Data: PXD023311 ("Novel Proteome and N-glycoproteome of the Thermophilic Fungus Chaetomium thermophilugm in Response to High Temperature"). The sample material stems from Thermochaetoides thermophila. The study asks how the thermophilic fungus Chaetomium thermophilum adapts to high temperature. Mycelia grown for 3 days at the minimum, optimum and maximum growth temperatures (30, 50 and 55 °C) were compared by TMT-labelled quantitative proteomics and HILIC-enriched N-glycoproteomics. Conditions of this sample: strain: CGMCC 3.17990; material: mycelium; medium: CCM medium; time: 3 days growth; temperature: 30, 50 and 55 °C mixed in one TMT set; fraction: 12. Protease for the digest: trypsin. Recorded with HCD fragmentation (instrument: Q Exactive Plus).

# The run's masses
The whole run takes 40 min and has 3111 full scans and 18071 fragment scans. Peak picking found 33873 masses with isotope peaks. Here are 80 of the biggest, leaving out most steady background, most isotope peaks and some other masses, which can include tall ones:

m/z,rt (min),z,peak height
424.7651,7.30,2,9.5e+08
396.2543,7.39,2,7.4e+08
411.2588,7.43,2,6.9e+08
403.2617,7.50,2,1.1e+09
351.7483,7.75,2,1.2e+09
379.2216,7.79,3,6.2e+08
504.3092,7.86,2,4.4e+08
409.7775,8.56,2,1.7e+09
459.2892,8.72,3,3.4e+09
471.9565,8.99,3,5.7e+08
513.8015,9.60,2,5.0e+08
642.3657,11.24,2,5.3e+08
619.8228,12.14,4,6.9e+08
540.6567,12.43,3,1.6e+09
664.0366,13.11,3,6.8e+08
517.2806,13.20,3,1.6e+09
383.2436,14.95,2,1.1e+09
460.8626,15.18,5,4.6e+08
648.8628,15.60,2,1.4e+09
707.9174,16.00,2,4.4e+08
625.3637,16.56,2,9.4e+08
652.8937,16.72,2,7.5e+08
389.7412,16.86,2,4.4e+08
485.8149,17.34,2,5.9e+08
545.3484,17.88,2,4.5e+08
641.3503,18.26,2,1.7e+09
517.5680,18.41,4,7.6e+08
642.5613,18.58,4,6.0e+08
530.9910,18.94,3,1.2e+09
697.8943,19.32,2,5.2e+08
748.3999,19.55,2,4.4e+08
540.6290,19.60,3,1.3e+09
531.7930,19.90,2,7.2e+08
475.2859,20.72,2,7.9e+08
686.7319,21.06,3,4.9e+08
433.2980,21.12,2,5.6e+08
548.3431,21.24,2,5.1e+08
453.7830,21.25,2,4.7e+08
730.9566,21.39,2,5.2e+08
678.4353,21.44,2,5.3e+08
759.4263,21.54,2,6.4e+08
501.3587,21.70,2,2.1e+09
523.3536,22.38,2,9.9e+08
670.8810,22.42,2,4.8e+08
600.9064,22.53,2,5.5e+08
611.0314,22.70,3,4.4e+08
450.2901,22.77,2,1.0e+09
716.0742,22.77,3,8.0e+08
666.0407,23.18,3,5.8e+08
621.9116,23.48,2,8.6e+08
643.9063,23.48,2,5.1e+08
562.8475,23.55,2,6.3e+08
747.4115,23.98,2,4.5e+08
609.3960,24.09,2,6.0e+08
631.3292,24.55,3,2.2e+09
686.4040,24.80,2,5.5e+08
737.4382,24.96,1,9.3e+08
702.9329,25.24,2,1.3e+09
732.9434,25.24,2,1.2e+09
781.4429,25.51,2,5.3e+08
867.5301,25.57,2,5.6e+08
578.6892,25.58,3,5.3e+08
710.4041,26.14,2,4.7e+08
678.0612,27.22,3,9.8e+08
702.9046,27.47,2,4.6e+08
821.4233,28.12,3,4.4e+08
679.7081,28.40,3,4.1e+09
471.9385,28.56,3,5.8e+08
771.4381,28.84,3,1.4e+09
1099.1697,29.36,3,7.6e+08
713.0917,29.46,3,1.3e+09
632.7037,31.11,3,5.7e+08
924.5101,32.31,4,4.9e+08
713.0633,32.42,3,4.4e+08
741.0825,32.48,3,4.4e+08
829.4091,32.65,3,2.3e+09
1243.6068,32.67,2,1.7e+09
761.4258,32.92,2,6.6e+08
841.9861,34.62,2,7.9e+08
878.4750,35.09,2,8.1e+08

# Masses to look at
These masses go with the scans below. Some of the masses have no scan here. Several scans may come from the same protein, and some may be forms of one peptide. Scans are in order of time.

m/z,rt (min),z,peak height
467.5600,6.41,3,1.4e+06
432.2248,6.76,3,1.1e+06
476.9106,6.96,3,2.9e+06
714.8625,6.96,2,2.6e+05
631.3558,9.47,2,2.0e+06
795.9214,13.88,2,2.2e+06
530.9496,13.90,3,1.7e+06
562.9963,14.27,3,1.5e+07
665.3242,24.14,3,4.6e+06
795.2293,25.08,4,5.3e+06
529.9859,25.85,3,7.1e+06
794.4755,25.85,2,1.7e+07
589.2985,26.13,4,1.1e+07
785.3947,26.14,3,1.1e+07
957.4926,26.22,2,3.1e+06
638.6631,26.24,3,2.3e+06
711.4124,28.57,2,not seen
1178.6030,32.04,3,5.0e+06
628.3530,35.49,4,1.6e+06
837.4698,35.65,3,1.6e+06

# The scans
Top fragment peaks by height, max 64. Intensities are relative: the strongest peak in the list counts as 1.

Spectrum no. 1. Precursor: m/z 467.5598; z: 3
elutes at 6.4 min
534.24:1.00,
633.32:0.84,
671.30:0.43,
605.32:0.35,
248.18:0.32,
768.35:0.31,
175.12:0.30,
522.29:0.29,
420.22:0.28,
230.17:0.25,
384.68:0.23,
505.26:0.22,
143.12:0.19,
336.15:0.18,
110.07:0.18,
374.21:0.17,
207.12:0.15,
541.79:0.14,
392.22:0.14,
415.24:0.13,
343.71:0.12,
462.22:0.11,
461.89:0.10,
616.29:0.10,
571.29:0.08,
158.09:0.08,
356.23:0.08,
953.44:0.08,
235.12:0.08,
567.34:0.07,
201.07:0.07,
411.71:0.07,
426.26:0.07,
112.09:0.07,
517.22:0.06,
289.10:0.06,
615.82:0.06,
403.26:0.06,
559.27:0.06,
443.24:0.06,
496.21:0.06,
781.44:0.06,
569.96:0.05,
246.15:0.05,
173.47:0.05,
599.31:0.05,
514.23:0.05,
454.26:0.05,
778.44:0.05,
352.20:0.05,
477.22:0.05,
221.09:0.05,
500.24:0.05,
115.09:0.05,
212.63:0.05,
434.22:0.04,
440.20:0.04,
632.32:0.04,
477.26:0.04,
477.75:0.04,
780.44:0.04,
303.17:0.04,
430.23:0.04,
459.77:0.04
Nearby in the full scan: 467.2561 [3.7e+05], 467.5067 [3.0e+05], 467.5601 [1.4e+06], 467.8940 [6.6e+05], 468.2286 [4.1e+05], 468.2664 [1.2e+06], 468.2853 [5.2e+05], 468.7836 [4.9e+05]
Peaks accounted for: 110.07 immonium H | 112.09 immonium R-17 | 158.09 y1-17 | 175.12 y1 | 207.12 internal-PH-28 | 230.17 cleaved tag | 235.12 internal-PH | 246.15 y2 | 289.10 internal-C(cam)Q | 336.15 y5^2 | 374.21 y3 | 384.68 y6^2 | 434.22 b5^2 | 440.20 y7-17^2 | 461.89 precursor-17^3 | 462.22 precursor-17^3 iso1 | 477.22 y8^2 | 477.26 a2 | 505.26 b2 | 514.23 b6^2 | 517.22 y4-17 | 534.24 y4 | 605.32 a3 | 616.29 b3-17 | 633.32 b3 | 671.30 y5 | 768.35 y6 | 953.44 y8
Possible identities:
1. (tmt)-W(diox)GQPHC(cam)QAR (90%)
Source protein: Dipeptidyl peptidase 3 (CTHT_0009590, G0S0D1, Chaetomium thermophilum)

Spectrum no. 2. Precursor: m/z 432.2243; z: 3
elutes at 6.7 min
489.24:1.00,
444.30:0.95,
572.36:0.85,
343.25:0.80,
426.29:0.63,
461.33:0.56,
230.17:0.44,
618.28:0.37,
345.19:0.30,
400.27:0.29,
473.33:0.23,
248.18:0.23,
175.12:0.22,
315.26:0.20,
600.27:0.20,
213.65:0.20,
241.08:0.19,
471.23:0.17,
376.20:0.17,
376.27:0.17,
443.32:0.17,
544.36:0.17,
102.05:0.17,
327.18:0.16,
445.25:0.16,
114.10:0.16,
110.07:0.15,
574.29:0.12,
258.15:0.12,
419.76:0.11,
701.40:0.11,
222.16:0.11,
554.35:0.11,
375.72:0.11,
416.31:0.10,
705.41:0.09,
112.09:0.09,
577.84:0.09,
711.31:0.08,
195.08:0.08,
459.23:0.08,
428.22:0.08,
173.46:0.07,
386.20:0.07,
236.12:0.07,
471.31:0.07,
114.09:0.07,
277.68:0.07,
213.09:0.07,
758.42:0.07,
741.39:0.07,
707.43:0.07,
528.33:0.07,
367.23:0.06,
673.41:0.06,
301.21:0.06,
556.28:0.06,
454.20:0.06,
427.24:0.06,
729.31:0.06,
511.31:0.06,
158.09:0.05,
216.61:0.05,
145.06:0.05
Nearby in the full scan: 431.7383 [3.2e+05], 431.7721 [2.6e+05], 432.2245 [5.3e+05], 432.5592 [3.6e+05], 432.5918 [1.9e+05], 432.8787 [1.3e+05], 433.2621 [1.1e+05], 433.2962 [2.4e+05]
Peaks accounted for: nothing assigned
Possible identities: no reliable match

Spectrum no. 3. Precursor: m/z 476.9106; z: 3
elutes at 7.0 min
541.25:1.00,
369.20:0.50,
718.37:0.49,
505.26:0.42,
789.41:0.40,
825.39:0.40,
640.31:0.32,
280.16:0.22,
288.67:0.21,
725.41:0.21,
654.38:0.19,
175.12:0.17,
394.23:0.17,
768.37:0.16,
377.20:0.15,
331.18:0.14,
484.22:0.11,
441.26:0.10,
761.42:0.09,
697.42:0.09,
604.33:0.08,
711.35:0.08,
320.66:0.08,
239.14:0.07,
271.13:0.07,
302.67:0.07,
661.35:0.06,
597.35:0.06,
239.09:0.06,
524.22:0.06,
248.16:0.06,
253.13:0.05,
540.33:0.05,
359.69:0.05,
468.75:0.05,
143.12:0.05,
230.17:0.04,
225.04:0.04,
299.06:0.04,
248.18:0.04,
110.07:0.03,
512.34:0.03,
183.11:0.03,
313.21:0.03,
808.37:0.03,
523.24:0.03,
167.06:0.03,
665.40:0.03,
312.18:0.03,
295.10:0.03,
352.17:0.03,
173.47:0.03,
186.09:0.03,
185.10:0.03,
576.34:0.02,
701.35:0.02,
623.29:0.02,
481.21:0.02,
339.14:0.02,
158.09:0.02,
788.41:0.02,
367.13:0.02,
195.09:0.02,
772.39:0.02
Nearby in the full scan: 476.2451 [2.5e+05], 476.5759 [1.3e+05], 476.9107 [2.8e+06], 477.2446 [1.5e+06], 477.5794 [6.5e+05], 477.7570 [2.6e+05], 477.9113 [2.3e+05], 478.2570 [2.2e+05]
Peaks accounted for: 110.07 immonium H | 158.09 y1-17 | 175.12 y1 | 185.10 y3^2 | 186.09 internal-GGA | 195.09 internal-GH | 230.17 cleaved tag | 271.13 y5^2 | 312.18 y2 | 320.66 y6^2 | 352.17 y3-17 | 367.13 internal-GDGH | 369.20 y3 | 377.20 b1 | 441.26 b2-64 | 484.22 y4 | 505.26 b2 | 523.24 y5-18 | 524.22 y5-17 | 540.33 b3-64 | 541.25 y5 | 576.34 a3 | 597.35 b4-64 | 604.33 b3 | 623.29 y6-17 | 640.31 y6 | 654.38 b5-64 | 661.35 b4 | 701.35 b5-17 | 711.35 y7 | 718.37 b5 | 725.41 b6-64 | 761.42 a6 | 768.37 y8 | 772.39 b6-17 | 789.41 b6 | 808.37 y9-17 | 825.39 y9
Possible identities:
1. (tmt)-M(ox)QVGGAVGDGHR (99%)
Source protein: Mitochondrial thiamine pyrophosphate carrier 1 (CTHT_0033220, G0S5J9, Chaetomium thermophilum)

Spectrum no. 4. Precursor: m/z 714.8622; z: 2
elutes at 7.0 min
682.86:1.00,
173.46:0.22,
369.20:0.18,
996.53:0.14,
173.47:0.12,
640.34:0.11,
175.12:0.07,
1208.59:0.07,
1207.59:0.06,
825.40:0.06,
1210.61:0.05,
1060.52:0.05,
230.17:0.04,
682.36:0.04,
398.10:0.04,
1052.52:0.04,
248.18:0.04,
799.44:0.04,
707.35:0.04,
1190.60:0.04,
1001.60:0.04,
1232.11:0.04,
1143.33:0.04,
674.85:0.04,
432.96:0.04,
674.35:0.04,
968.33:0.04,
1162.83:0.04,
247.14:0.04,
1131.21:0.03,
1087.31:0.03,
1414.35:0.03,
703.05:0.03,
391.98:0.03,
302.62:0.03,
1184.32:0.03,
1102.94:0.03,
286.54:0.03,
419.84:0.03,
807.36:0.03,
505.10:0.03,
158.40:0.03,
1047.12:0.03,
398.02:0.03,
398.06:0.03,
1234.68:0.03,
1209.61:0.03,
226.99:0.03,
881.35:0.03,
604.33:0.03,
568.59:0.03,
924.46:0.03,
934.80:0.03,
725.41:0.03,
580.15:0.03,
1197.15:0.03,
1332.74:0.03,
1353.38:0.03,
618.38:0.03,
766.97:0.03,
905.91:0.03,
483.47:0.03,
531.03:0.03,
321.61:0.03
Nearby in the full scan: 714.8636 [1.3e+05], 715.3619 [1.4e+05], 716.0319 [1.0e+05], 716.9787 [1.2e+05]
The same neutral mass as scan 3, in a different charge state and at about the same time. Shared peaks include scan 3's b3, y1, y3 and y9.
Peaks accounted for: 175.12 y1 | 230.17 cleaved tag | 369.20 y3 | 604.33 b3 | 682.86 precursor-64^2 | 725.41 b6-64 | 825.40 y9 | 924.46 y10 | 996.53 b9-64 | 1052.52 y11 | 1060.52 b9 | 1190.60 b11-64
Possible identities:
1. (tmt)-M(ox)QVGGAVGDGHR (90%)
Source protein: Mitochondrial thiamine pyrophosphate carrier 1 (CTHT_0033220, G0S5J9, Chaetomium thermophilum)

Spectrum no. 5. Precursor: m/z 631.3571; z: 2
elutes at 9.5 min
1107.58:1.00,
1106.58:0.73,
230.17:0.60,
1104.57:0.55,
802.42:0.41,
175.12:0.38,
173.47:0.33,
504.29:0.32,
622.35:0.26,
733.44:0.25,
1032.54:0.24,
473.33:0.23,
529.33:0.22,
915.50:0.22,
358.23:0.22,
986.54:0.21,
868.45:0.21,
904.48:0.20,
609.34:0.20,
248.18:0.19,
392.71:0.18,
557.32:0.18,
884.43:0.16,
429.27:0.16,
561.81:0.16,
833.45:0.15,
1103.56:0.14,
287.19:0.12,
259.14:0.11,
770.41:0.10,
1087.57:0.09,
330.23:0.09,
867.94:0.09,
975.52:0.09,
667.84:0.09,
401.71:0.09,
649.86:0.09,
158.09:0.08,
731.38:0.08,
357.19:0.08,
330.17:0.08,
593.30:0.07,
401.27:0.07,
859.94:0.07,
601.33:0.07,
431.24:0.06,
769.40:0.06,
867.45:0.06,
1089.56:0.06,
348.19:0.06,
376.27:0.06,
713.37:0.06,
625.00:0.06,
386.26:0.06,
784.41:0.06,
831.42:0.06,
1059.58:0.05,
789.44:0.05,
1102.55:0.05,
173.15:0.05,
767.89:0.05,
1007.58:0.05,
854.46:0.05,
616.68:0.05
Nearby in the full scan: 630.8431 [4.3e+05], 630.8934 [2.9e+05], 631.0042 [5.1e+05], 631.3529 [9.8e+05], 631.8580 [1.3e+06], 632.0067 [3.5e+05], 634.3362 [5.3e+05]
Peaks accounted for: 158.09 y1-17 | 175.12 y1 | 230.17 cleaved tag | 259.14 y2-17 | 287.19 b1 | 330.17 y3-17 | 330.23 a2 | 358.23 b2 | 401.27 a3 | 429.27 b3 | 622.35 precursor-18^2 | 713.37 b7-18 | 731.38 b7 | 784.41 b8-18 | 802.42 b8 | 833.45 y9 | 904.48 y10 | 915.50 b9 | 975.52 y11 | 986.54 b10
Possible identities:
1. (tmt)-GAAGGSTALATR (99%)
Source protein: Uncharacterized protein (CTHT_0026870, G0S6U1, Chaetomium thermophilum)

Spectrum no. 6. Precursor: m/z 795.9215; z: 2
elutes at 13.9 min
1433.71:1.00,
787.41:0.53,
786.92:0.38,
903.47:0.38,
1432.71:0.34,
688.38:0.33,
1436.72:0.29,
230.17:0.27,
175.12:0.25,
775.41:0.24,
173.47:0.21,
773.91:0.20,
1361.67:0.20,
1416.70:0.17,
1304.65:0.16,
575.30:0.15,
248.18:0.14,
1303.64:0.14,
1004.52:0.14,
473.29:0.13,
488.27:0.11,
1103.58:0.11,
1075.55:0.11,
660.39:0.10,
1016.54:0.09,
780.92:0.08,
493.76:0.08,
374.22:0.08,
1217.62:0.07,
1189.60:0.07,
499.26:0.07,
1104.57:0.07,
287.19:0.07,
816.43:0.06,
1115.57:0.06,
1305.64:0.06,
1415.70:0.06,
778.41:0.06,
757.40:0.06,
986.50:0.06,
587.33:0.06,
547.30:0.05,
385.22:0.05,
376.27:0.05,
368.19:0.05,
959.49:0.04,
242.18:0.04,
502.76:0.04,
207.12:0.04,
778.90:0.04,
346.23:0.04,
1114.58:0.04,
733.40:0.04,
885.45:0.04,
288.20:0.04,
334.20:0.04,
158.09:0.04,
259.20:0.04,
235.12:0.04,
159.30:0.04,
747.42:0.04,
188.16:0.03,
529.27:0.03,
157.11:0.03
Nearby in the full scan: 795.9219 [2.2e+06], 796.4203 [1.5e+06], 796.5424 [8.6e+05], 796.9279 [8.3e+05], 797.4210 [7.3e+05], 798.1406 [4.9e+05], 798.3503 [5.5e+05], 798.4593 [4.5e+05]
Peaks accounted for: 157.11 y1-18 | 158.09 y1-17 | 175.12 y1 | 230.17 cleaved tag | 259.20 a1 | 287.19 b1 | 288.20 y2 | 346.23 a2 | 374.22 b2 | 385.22 y3-17 | 488.27 b3 | 499.26 y4-17 | 547.30 a4 | 575.30 b4 | 587.33 y5 | 660.39 a5 | 688.38 b5 | 747.42 a6 | 757.40 b6-18 | 775.41 b6 | 786.92 precursor-18^2 | 787.41 precursor-17^2 | 816.43 y7 | 885.45 b7-18 | 903.47 b7 | 986.50 b8-18 | 1004.52 b8 | 1016.54 y9 | 1075.55 b9 | 1103.58 y10 | 1189.60 b10 | 1217.62 y11 | 1303.64 b11 | 1304.65 y12
Possible identities:
1. (tmt)-GSNSLSQTANNLR (99%)
Source protein: RNA polymerase II assembly factor Rtp1 C-terminal domain-containing protein (CTHT_0002900, G0RZG7, Chaetomium thermophilum)

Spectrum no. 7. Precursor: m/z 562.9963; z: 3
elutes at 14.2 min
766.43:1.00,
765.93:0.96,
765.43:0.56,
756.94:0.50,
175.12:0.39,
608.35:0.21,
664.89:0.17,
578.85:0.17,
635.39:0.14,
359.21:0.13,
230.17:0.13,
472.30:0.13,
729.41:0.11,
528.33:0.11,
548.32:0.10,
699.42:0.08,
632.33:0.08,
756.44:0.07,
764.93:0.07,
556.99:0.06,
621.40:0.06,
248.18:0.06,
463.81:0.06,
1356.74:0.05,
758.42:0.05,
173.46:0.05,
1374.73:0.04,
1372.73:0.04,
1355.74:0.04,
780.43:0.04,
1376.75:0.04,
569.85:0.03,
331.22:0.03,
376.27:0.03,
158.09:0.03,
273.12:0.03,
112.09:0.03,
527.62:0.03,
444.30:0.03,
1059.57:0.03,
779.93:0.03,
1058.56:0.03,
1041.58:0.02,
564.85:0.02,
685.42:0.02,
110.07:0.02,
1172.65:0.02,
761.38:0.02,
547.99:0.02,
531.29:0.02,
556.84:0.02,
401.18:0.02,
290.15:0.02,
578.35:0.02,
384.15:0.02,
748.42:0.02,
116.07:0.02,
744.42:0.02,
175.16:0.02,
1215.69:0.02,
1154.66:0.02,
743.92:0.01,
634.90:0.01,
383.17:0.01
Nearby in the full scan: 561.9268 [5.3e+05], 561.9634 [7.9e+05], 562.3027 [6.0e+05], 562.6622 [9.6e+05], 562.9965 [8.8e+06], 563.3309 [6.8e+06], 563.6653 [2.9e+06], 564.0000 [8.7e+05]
Peaks accounted for: 112.09 immonium R-17 | 158.09 y1-17 | 175.12 y1 | 230.17 cleaved tag | 273.12 y2-17 | 290.15 y2 | 331.22 a1 | 359.21 b1 | 401.18 y3-17 | 444.30 a2 | 463.81 b4^2 | 472.30 b2 | 528.33 b5^2 | 531.29 y4 | 556.99 precursor-18^3 | 569.85 b6-18^2 | 578.85 b6^2 | 608.35 y8^2 | 632.33 y5 | 635.39 b7^2 | 664.89 y9^2 | 699.42 b8^2 | 748.42 b9-17^2 | 756.94 b9^2 | 761.38 y6 | 1215.69 y8
Possible identities:
1. (tmt)-ELPK(tmt)ETIQDR (99%)
Source protein: Clustered mitochondria protein homolog (CLU1, G0S6Y4, Chaetomium thermophilum)

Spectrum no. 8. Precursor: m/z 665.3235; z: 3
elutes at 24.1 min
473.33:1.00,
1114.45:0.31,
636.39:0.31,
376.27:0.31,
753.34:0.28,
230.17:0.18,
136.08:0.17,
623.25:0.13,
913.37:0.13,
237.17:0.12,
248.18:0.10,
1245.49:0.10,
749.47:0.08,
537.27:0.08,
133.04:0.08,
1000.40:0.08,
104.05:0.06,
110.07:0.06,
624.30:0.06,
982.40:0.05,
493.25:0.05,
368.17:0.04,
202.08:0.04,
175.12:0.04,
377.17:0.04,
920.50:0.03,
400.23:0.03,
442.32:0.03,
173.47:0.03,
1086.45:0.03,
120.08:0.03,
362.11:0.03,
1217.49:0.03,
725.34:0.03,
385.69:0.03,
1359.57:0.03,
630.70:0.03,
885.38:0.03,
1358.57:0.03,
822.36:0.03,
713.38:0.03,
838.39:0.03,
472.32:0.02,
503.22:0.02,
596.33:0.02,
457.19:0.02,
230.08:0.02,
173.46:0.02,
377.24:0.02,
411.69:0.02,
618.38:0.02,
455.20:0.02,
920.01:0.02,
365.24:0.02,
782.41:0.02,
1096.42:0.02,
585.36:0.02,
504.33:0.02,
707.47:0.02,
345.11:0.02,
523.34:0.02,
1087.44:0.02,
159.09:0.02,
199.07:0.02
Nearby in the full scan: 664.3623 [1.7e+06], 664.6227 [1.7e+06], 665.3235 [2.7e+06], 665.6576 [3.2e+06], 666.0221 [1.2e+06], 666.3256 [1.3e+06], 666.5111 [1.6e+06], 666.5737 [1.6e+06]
Peaks accounted for: 104.05 immonium M | 120.08 immonium F | 133.04 immonium C(cam) | 136.08 immonium Y | 202.08 internal-SN | 230.17 cleaved tag | 237.17 y2^2 | 362.11 internal-C(cam)SN | 376.27 y1 | 377.24 b1 | 473.33 y2 | 537.27 b2 | 618.38 y3-18 | 624.30 b3 | 636.39 y3 | 725.34 a4 | 749.47 y4 | 753.34 b4 | 885.38 a5 | 913.37 b5 | 982.40 b6-18 | 1000.40 b6 | 1086.45 a7 | 1114.45 b7 | 1217.49 a8 | 1245.49 b8 | 1358.57 b9 | 1359.57 b9 iso1
Possible identities:
1. (tmt)-FC(cam)SEC(cam)SNMLYPK(tmt) (99%)
Source protein: DNA-directed RNA polymerase II subunit RPB9-like zinc ribbon domain-containing protein (CTHT_0021750, G0S3M1, Chaetomium thermophilum)

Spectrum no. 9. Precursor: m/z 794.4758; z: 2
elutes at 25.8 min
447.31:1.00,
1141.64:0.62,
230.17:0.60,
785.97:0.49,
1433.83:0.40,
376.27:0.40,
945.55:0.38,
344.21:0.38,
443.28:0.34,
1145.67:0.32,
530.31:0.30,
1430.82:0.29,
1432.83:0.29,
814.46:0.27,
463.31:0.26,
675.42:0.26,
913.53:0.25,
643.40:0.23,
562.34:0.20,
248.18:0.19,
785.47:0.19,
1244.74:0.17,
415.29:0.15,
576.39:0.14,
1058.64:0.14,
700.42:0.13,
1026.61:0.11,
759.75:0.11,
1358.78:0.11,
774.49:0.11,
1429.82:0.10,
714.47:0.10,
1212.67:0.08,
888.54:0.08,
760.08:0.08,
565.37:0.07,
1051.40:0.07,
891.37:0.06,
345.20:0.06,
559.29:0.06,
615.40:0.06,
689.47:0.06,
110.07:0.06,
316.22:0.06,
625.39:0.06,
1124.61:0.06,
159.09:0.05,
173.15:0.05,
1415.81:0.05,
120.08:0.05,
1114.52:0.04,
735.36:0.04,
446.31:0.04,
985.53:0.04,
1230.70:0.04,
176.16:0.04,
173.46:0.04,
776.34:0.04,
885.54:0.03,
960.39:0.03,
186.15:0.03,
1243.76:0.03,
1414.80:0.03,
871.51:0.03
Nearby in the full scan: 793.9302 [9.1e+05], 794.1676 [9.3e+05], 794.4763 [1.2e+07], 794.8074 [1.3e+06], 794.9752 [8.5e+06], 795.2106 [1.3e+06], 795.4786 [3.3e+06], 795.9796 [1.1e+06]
Peaks accounted for: 230.17 cleaved tag | 316.22 a1 | 344.21 b1 | 376.27 y1 | 415.29 a2 | 443.28 b2 | 447.31 y2 | 530.31 b3 | 562.34 y3 | 615.40 a4 | 625.39 b4-18 | 643.40 b4 | 675.42 y4 | 700.42 b5 | 774.49 y5 | 785.47 precursor-18^2 | 785.97 precursor-17^2 | 814.46 b6 | 871.51 y6-17 | 885.54 a7 | 888.54 y6 | 913.53 b7 | 945.55 y7 | 1026.61 b8 | 1058.64 y8 | 1124.61 b9-17 | 1141.64 b9 | 1145.67 y9 | 1212.67 b10 | 1244.74 y10
Possible identities:
1. (tmt)-NVSLGNVLN(deam)AK(tmt) (99%)
Source protein: Dipeptidyl peptidase 3 (CTHT_0009590, G0S0D1, Chaetomium thermophilum)

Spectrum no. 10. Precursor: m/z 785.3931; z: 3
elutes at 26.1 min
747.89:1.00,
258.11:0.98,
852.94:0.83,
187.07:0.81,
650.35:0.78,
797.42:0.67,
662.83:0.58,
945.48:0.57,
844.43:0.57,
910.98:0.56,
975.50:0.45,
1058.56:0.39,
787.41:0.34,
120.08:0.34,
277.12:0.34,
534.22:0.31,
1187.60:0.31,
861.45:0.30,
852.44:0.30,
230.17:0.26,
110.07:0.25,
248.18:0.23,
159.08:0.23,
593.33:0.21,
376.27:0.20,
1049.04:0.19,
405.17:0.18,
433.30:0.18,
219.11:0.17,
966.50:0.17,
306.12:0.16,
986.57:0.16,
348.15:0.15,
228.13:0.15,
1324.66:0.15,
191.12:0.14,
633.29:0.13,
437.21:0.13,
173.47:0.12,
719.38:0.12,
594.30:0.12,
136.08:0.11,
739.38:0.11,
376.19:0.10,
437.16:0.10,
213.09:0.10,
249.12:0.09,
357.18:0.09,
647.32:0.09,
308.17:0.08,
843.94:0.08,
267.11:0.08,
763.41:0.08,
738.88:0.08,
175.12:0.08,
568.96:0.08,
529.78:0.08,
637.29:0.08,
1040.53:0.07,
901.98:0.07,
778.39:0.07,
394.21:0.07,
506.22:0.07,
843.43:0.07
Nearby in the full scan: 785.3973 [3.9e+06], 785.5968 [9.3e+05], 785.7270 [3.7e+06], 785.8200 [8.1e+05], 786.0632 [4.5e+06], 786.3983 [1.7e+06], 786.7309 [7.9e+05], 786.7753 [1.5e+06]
Peaks accounted for: 110.07 immonium H | 120.08 immonium F | 159.08 a2 | 187.07 b2 | 191.12 internal-AF-28 | 219.11 internal-AF | 228.13 internal-VQ | 230.17 cleaved tag | 249.12 internal-FE-28 | 258.11 b3 | 267.11 internal-HE | 277.12 internal-FE | 308.17 internal-GLH | 348.15 internal-AFE | 357.18 internal-EVQ | 376.19 internal-FEV | 376.27 y1 | 394.21 y5^2 | 405.17 b4 | 433.30 y2 | 437.21 internal-GLHE | 506.22 a5 | 529.78 y8^2 | 534.22 b5 | 593.33 y3 | 594.30 y9^2 | 633.29 b6 | 650.35 y4 | 662.83 y10^2 | 719.38 y11^2 | 738.88 y12-18^2 | 739.38 y12-18^2 iso1 | 747.89 y12^2 | 787.41 y5 | 797.42 y13^2 | 844.43 y6 | 852.44 y14-18^2 | 852.94 y14-17^2 | 861.45 y14^2 | 901.98 y15-18^2 | 910.98 y15^2 | 945.48 y7 | 966.50 y16-18^2 | 975.50 y16^2 | 1049.04 y17^2 | 1058.56 y8 | 1187.60 y9 | 1324.66 y10
Possible identities:
1. DAAFEVQVGLHELTGHGC(cam)GK(tmt) (99%)
Source protein: Dipeptidyl peptidase 3 (CTHT_0009590, G0S0D1, Chaetomium thermophilum)

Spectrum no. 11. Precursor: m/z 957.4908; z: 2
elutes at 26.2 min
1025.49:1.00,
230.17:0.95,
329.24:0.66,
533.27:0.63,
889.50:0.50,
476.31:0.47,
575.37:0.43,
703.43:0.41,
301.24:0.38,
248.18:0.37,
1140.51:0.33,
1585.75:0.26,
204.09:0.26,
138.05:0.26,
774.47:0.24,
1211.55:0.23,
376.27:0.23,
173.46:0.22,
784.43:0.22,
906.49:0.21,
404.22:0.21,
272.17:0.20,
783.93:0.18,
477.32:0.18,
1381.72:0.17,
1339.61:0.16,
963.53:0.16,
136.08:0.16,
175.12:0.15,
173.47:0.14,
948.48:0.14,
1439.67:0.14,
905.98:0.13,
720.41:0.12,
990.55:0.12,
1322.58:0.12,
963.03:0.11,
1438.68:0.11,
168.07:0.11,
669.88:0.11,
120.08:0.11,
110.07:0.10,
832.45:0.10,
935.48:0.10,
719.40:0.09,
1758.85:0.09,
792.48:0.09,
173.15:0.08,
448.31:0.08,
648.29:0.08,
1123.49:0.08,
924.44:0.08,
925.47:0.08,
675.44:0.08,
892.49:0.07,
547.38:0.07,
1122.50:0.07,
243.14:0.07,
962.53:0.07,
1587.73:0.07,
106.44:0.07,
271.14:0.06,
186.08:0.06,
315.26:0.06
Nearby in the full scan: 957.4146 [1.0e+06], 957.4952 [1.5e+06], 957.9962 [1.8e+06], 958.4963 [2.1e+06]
Peaks accounted for: 120.08 immonium F | 136.08 immonium Y | 175.12 y1 | 230.17 cleaved tag | 301.24 a1 | 329.24 b1 | 404.22 y4 | 448.31 a2 | 476.31 b2 | 533.27 y5 | 547.38 a3 | 575.37 b3 | 648.29 y6 | 675.44 a4 | 703.43 b4 | 774.47 b5 | 889.50 b6 | 924.44 y8 | 948.48 precursor-18^2 | 990.55 b7 | 1025.49 y9 | 1122.50 y10-18 | 1123.49 y10-17 | 1140.51 y10 | 1211.55 y11 | 1322.58 y12-17 | 1339.61 y12 | 1381.72 b10 | 1438.68 y13 | 1439.67 y13 iso1 | 1585.75 y14
Possible identities:
1. (tmt)-VFVQAN(deam)TYLDEATGR (99%)
Source protein: Dipeptidyl peptidase 3 (CTHT_0009590, G0S0D1, Chaetomium thermophilum)

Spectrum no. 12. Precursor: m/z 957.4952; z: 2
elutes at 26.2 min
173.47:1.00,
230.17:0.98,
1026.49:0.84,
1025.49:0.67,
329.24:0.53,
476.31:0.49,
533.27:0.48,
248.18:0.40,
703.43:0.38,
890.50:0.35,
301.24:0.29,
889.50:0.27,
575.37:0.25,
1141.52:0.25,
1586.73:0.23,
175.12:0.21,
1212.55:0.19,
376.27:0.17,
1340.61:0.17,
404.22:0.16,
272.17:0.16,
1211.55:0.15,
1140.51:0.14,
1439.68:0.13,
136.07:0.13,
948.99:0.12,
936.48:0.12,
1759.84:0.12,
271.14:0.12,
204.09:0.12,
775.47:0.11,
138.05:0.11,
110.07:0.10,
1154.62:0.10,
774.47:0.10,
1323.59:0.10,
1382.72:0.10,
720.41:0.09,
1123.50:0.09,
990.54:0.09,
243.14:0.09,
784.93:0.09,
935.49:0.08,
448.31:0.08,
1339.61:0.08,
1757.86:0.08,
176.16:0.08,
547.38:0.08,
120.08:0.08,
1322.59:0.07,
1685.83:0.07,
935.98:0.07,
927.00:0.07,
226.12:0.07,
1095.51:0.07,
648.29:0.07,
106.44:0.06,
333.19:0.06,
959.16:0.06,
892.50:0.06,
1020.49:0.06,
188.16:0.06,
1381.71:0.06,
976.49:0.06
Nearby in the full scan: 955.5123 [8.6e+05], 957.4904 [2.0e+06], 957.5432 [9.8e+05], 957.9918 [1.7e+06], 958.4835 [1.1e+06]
Same precursor as scan 11 and at about the same time. Shared peaks include that scan's y1, y4, y5, y6, y9, y10, y11 and y12.
Peaks accounted for: 120.08 immonium F | 136.07 immonium Y | 175.12 y1 | 230.17 cleaved tag | 301.24 a1 | 329.24 b1 | 333.19 y3 | 404.22 y4 | 448.31 a2 | 476.31 b2 | 533.27 y5 | 547.38 a3 | 575.37 b3 | 648.29 y6 | 703.43 b4 | 774.47 b5 | 889.50 b6 | 948.99 precursor-17^2 | 990.54 b7 | 1025.49 y9 | 1026.49 y9 iso1 | 1140.51 y10 | 1211.55 y11 | 1212.55 y11 iso1 | 1322.59 y12-17 | 1323.59 y12-17 iso1 | 1339.61 y12 | 1381.71 b10 | 1382.72 b10 iso1
Possible identities:
1. (tmt)-VFVQAN(deam)TYLDEATGR (99%)
Source protein: Dipeptidyl peptidase 3 (CTHT_0009590, G0S0D1, Chaetomium thermophilum)

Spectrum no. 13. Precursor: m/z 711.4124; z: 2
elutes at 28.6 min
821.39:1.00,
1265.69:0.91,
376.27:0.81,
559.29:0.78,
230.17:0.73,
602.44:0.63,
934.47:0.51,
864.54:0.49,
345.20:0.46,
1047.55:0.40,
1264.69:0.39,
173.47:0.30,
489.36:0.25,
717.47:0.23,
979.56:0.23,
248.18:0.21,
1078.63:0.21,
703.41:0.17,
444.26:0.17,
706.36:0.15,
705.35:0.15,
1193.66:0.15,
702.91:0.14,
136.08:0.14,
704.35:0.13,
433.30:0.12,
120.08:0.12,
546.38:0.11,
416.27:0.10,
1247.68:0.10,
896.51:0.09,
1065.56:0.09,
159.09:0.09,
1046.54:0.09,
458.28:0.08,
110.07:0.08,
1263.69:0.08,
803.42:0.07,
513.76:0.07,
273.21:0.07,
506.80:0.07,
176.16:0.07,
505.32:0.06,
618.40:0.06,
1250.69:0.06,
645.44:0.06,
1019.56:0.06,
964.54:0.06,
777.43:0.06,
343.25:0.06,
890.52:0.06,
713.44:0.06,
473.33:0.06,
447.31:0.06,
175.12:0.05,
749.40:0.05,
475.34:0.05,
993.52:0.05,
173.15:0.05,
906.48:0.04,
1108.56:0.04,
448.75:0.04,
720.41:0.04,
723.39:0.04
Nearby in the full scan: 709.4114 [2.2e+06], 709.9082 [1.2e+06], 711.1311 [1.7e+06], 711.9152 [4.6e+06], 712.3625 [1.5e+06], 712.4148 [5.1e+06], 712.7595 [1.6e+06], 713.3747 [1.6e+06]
Peaks accounted for: 230.17 cleaved tag | 345.20 b1 | 376.27 y1 | 458.28 b2 | 475.34 y2 | 964.54 y6 | 1046.54 b7
Possible identities:
1. (tmt)-DLMSRDVK(tmt) (45%)
2. other (55%)
Source protein: Enolase-phosphatase E1 (UTR4, G0S509, Chaetomium thermophilum), if the peptide is right

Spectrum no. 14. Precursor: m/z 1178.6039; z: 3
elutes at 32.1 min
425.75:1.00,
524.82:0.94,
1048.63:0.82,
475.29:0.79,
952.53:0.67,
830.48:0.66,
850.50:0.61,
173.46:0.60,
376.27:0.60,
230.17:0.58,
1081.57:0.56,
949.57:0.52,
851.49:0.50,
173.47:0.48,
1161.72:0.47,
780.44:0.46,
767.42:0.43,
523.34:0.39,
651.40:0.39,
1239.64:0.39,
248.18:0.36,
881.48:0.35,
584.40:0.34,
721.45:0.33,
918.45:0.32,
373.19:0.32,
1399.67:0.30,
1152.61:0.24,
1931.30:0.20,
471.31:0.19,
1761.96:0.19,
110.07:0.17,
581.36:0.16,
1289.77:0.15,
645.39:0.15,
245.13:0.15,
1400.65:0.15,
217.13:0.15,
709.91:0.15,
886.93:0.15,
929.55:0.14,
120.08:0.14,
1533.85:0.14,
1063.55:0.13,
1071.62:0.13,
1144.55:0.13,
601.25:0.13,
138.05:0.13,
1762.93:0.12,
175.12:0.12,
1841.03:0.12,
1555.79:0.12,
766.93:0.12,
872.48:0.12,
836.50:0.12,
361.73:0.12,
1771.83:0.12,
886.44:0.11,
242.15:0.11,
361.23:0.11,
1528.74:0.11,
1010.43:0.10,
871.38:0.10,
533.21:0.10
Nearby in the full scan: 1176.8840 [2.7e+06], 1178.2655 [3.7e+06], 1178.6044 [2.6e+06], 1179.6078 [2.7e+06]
Peaks accounted for: nothing assigned
Possible identities: unknown

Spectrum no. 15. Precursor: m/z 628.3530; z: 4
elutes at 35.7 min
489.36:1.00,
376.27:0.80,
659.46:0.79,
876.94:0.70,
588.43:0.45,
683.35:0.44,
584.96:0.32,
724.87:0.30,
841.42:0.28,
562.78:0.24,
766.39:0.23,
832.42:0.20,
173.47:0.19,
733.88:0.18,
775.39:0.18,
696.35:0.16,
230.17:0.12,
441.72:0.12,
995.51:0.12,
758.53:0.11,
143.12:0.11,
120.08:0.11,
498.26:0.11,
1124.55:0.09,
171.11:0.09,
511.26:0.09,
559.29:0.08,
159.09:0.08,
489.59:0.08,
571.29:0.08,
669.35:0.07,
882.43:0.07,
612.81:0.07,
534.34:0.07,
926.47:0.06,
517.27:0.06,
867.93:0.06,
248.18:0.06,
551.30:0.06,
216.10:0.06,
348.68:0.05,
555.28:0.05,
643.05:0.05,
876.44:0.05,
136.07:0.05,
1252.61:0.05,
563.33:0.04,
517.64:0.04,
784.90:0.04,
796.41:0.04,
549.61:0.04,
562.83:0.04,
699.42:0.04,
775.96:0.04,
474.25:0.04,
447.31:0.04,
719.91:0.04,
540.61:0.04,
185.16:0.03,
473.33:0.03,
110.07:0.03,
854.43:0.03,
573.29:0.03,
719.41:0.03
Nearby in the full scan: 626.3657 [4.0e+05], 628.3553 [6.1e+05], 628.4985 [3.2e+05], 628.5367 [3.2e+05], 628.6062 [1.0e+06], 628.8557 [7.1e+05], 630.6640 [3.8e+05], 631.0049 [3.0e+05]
Peaks accounted for: 110.07 immonium H | 143.12 internal-AV-28 | 159.09 immonium W | 171.11 internal-AV | 216.10 internal-TN | 230.17 cleaved tag | 348.68 b4^2 | 376.27 y1 | 441.72 b5^2 | 489.36 y2 | 498.26 b6^2 | 559.29 b3 | 562.78 b7^2 | 588.43 y3 | 659.46 y4 | 683.35 b9^2 | 696.35 b4 | 724.87 b10-18^2 | 733.88 b10^2 | 758.53 y5 | 775.39 b11-18^2 | 832.42 b12-18^2 | 841.42 b12^2 | 854.43 a5 | 867.93 b13-18^2 | 876.94 b13^2 | 882.43 b5 | 926.47 b14^2 | 995.51 b6 | 1124.55 b7 | 1252.61 b8
Possible identities:
1. (tmt)-EAEHWLEQLTTNAVAVLK(tmt) (99%)
Source protein: Clustered mitochondria protein homolog (CLU1, G0S6Y4, Chaetomium thermophilum)

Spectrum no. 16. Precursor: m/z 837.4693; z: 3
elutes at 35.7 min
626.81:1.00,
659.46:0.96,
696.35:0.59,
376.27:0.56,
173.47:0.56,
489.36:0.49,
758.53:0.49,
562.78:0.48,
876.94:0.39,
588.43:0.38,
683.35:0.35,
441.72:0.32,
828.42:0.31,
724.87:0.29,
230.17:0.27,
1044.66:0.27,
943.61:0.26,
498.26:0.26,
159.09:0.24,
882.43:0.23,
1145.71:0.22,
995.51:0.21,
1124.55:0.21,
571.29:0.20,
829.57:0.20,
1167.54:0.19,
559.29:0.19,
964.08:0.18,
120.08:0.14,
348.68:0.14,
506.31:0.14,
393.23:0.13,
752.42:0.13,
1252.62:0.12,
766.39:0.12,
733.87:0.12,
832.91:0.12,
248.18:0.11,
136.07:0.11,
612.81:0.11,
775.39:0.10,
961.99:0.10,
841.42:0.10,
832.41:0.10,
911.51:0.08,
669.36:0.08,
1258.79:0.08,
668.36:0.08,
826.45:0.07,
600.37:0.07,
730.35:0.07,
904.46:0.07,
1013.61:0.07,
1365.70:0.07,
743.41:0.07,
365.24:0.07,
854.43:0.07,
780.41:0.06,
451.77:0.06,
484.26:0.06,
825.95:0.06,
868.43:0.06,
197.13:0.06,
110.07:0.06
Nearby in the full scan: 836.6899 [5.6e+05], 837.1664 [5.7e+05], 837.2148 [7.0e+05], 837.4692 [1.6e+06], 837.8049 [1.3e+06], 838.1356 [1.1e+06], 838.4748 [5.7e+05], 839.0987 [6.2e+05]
Same neutral mass as scan 15, at another charge and at about the same time. Shared peaks include that scan's b10^2, b12^2, b13^2, y1, y2, y3, y4 and y5.
Peaks accounted for: 110.07 immonium H | 159.09 immonium W | 230.17 cleaved tag | 348.68 b4^2 | 376.27 y1 | 441.72 b5^2 | 489.36 y2 | 498.26 b6^2 | 559.29 b3 | 562.78 b7^2 | 588.43 y3 | 626.81 b8^2 | 659.46 y4 | 668.36 a4 | 683.35 b9^2 | 696.35 b4 | 724.87 b10-18^2 | 733.87 b10^2 | 758.53 y5 | 775.39 b11-18^2 | 829.57 y6 | 832.41 b12-18^2 | 832.91 b12-17^2 | 841.42 b12^2 | 854.43 a5 | 876.94 b13^2 | 882.43 b5 | 943.61 y7 | 961.99 b15^2 | 995.51 b6 | 1044.66 y8 | 1124.55 b7 | 1145.71 y9 | 1252.62 b8 | 1258.79 y10 | 1365.70 b9
Possible identities:
1. (tmt)-EAEHWLEQLTTNAVAVLK(tmt) (99%)
Source protein: Clustered mitochondria protein homolog (CLU1, G0S6Y4, Chaetomium thermophilum)

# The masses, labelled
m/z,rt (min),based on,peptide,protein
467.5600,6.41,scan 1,(tmt)-W(diox)GQPHC(cam)QAR,Dipeptidyl peptidase 3 (G0S0D1)
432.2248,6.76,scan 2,unknown,-
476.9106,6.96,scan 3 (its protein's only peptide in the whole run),(tmt)-M(ox)QVGGAVGDGHR,Mitochondrial thiamine pyrophosphate carrier 1 (G0S5J9) (rests on one peptide)
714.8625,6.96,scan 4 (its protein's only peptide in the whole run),(tmt)-M(ox)QVGGAVGDGHR,Mitochondrial thiamine pyrophosphate carrier 1 (G0S5J9) (rests on one peptide)
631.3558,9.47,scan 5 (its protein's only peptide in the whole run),(tmt)-GAAGGSTALATR,Uncharacterized protein (G0S6U1) (rests on one peptide)
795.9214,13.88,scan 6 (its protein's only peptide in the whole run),(tmt)-GSNSLSQTANNLR,RNA polymerase II assembly factor Rtp1 C-terminal domain-containing protein (G0RZG7) (rests on one peptide)
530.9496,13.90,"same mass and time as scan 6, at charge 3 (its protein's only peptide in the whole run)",(tmt)-GSNSLSQTANNLR,RNA polymerase II assembly factor Rtp1 C-terminal domain-containing protein (G0RZG7) (rests on one peptide)
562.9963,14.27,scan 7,(tmt)-ELPK(tmt)ETIQDR,CLU1
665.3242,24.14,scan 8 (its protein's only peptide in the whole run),(tmt)-FC(cam)SEC(cam)SNMLYPK(tmt),DNA-directed RNA polymerase II subunit RPB9-like zinc ribbon domain-containing protein (G0S3M1) (rests on one peptide)
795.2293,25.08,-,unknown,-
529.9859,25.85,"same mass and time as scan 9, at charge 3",(tmt)-NVSLGNVLN(deam)AK(tmt),Dipeptidyl peptidase 3 (G0S0D1)
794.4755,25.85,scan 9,(tmt)-NVSLGNVLN(deam)AK(tmt),Dipeptidyl peptidase 3 (G0S0D1)
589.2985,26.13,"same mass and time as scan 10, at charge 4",DAAFEVQVGLHELTGHGC(cam)GK(tmt),Dipeptidyl peptidase 3 (G0S0D1)
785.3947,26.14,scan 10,DAAFEVQVGLHELTGHGC(cam)GK(tmt),Dipeptidyl peptidase 3 (G0S0D1)
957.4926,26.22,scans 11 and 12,(tmt)-VFVQAN(deam)TYLDEATGR,Dipeptidyl peptidase 3 (G0S0D1)
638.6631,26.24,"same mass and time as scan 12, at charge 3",(tmt)-VFVQAN(deam)TYLDEATGR,Dipeptidyl peptidase 3 (G0S0D1)
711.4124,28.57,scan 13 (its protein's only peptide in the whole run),(tmt)-DLMSRDVK(tmt) (only a guess),"UTR4, if the peptide is right (rests on one peptide)"
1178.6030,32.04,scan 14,unknown,-
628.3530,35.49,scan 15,(tmt)-EAEHWLEQLTTNAVAVLK(tmt),CLU1
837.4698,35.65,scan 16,(tmt)-EAEHWLEQLTTNAVAVLK(tmt),CLU1

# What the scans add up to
- Scans 1, 9, 10, 11 and 12: 4 peptides of Dipeptidyl peptidase 3 (CTHT_0009590, G0S0D1, Chaetomium thermophilum). These scans cover residues 405-415, 437-456, 568-576 and 671-685 of its 717 residues.
- Scans 7, 15 and 16: 2 peptides of Clustered mitochondria protein homolog (CLU1, G0S6Y4, Chaetomium thermophilum). These scans cover residues 348-357 and 1166-1183 of its 1276 residues.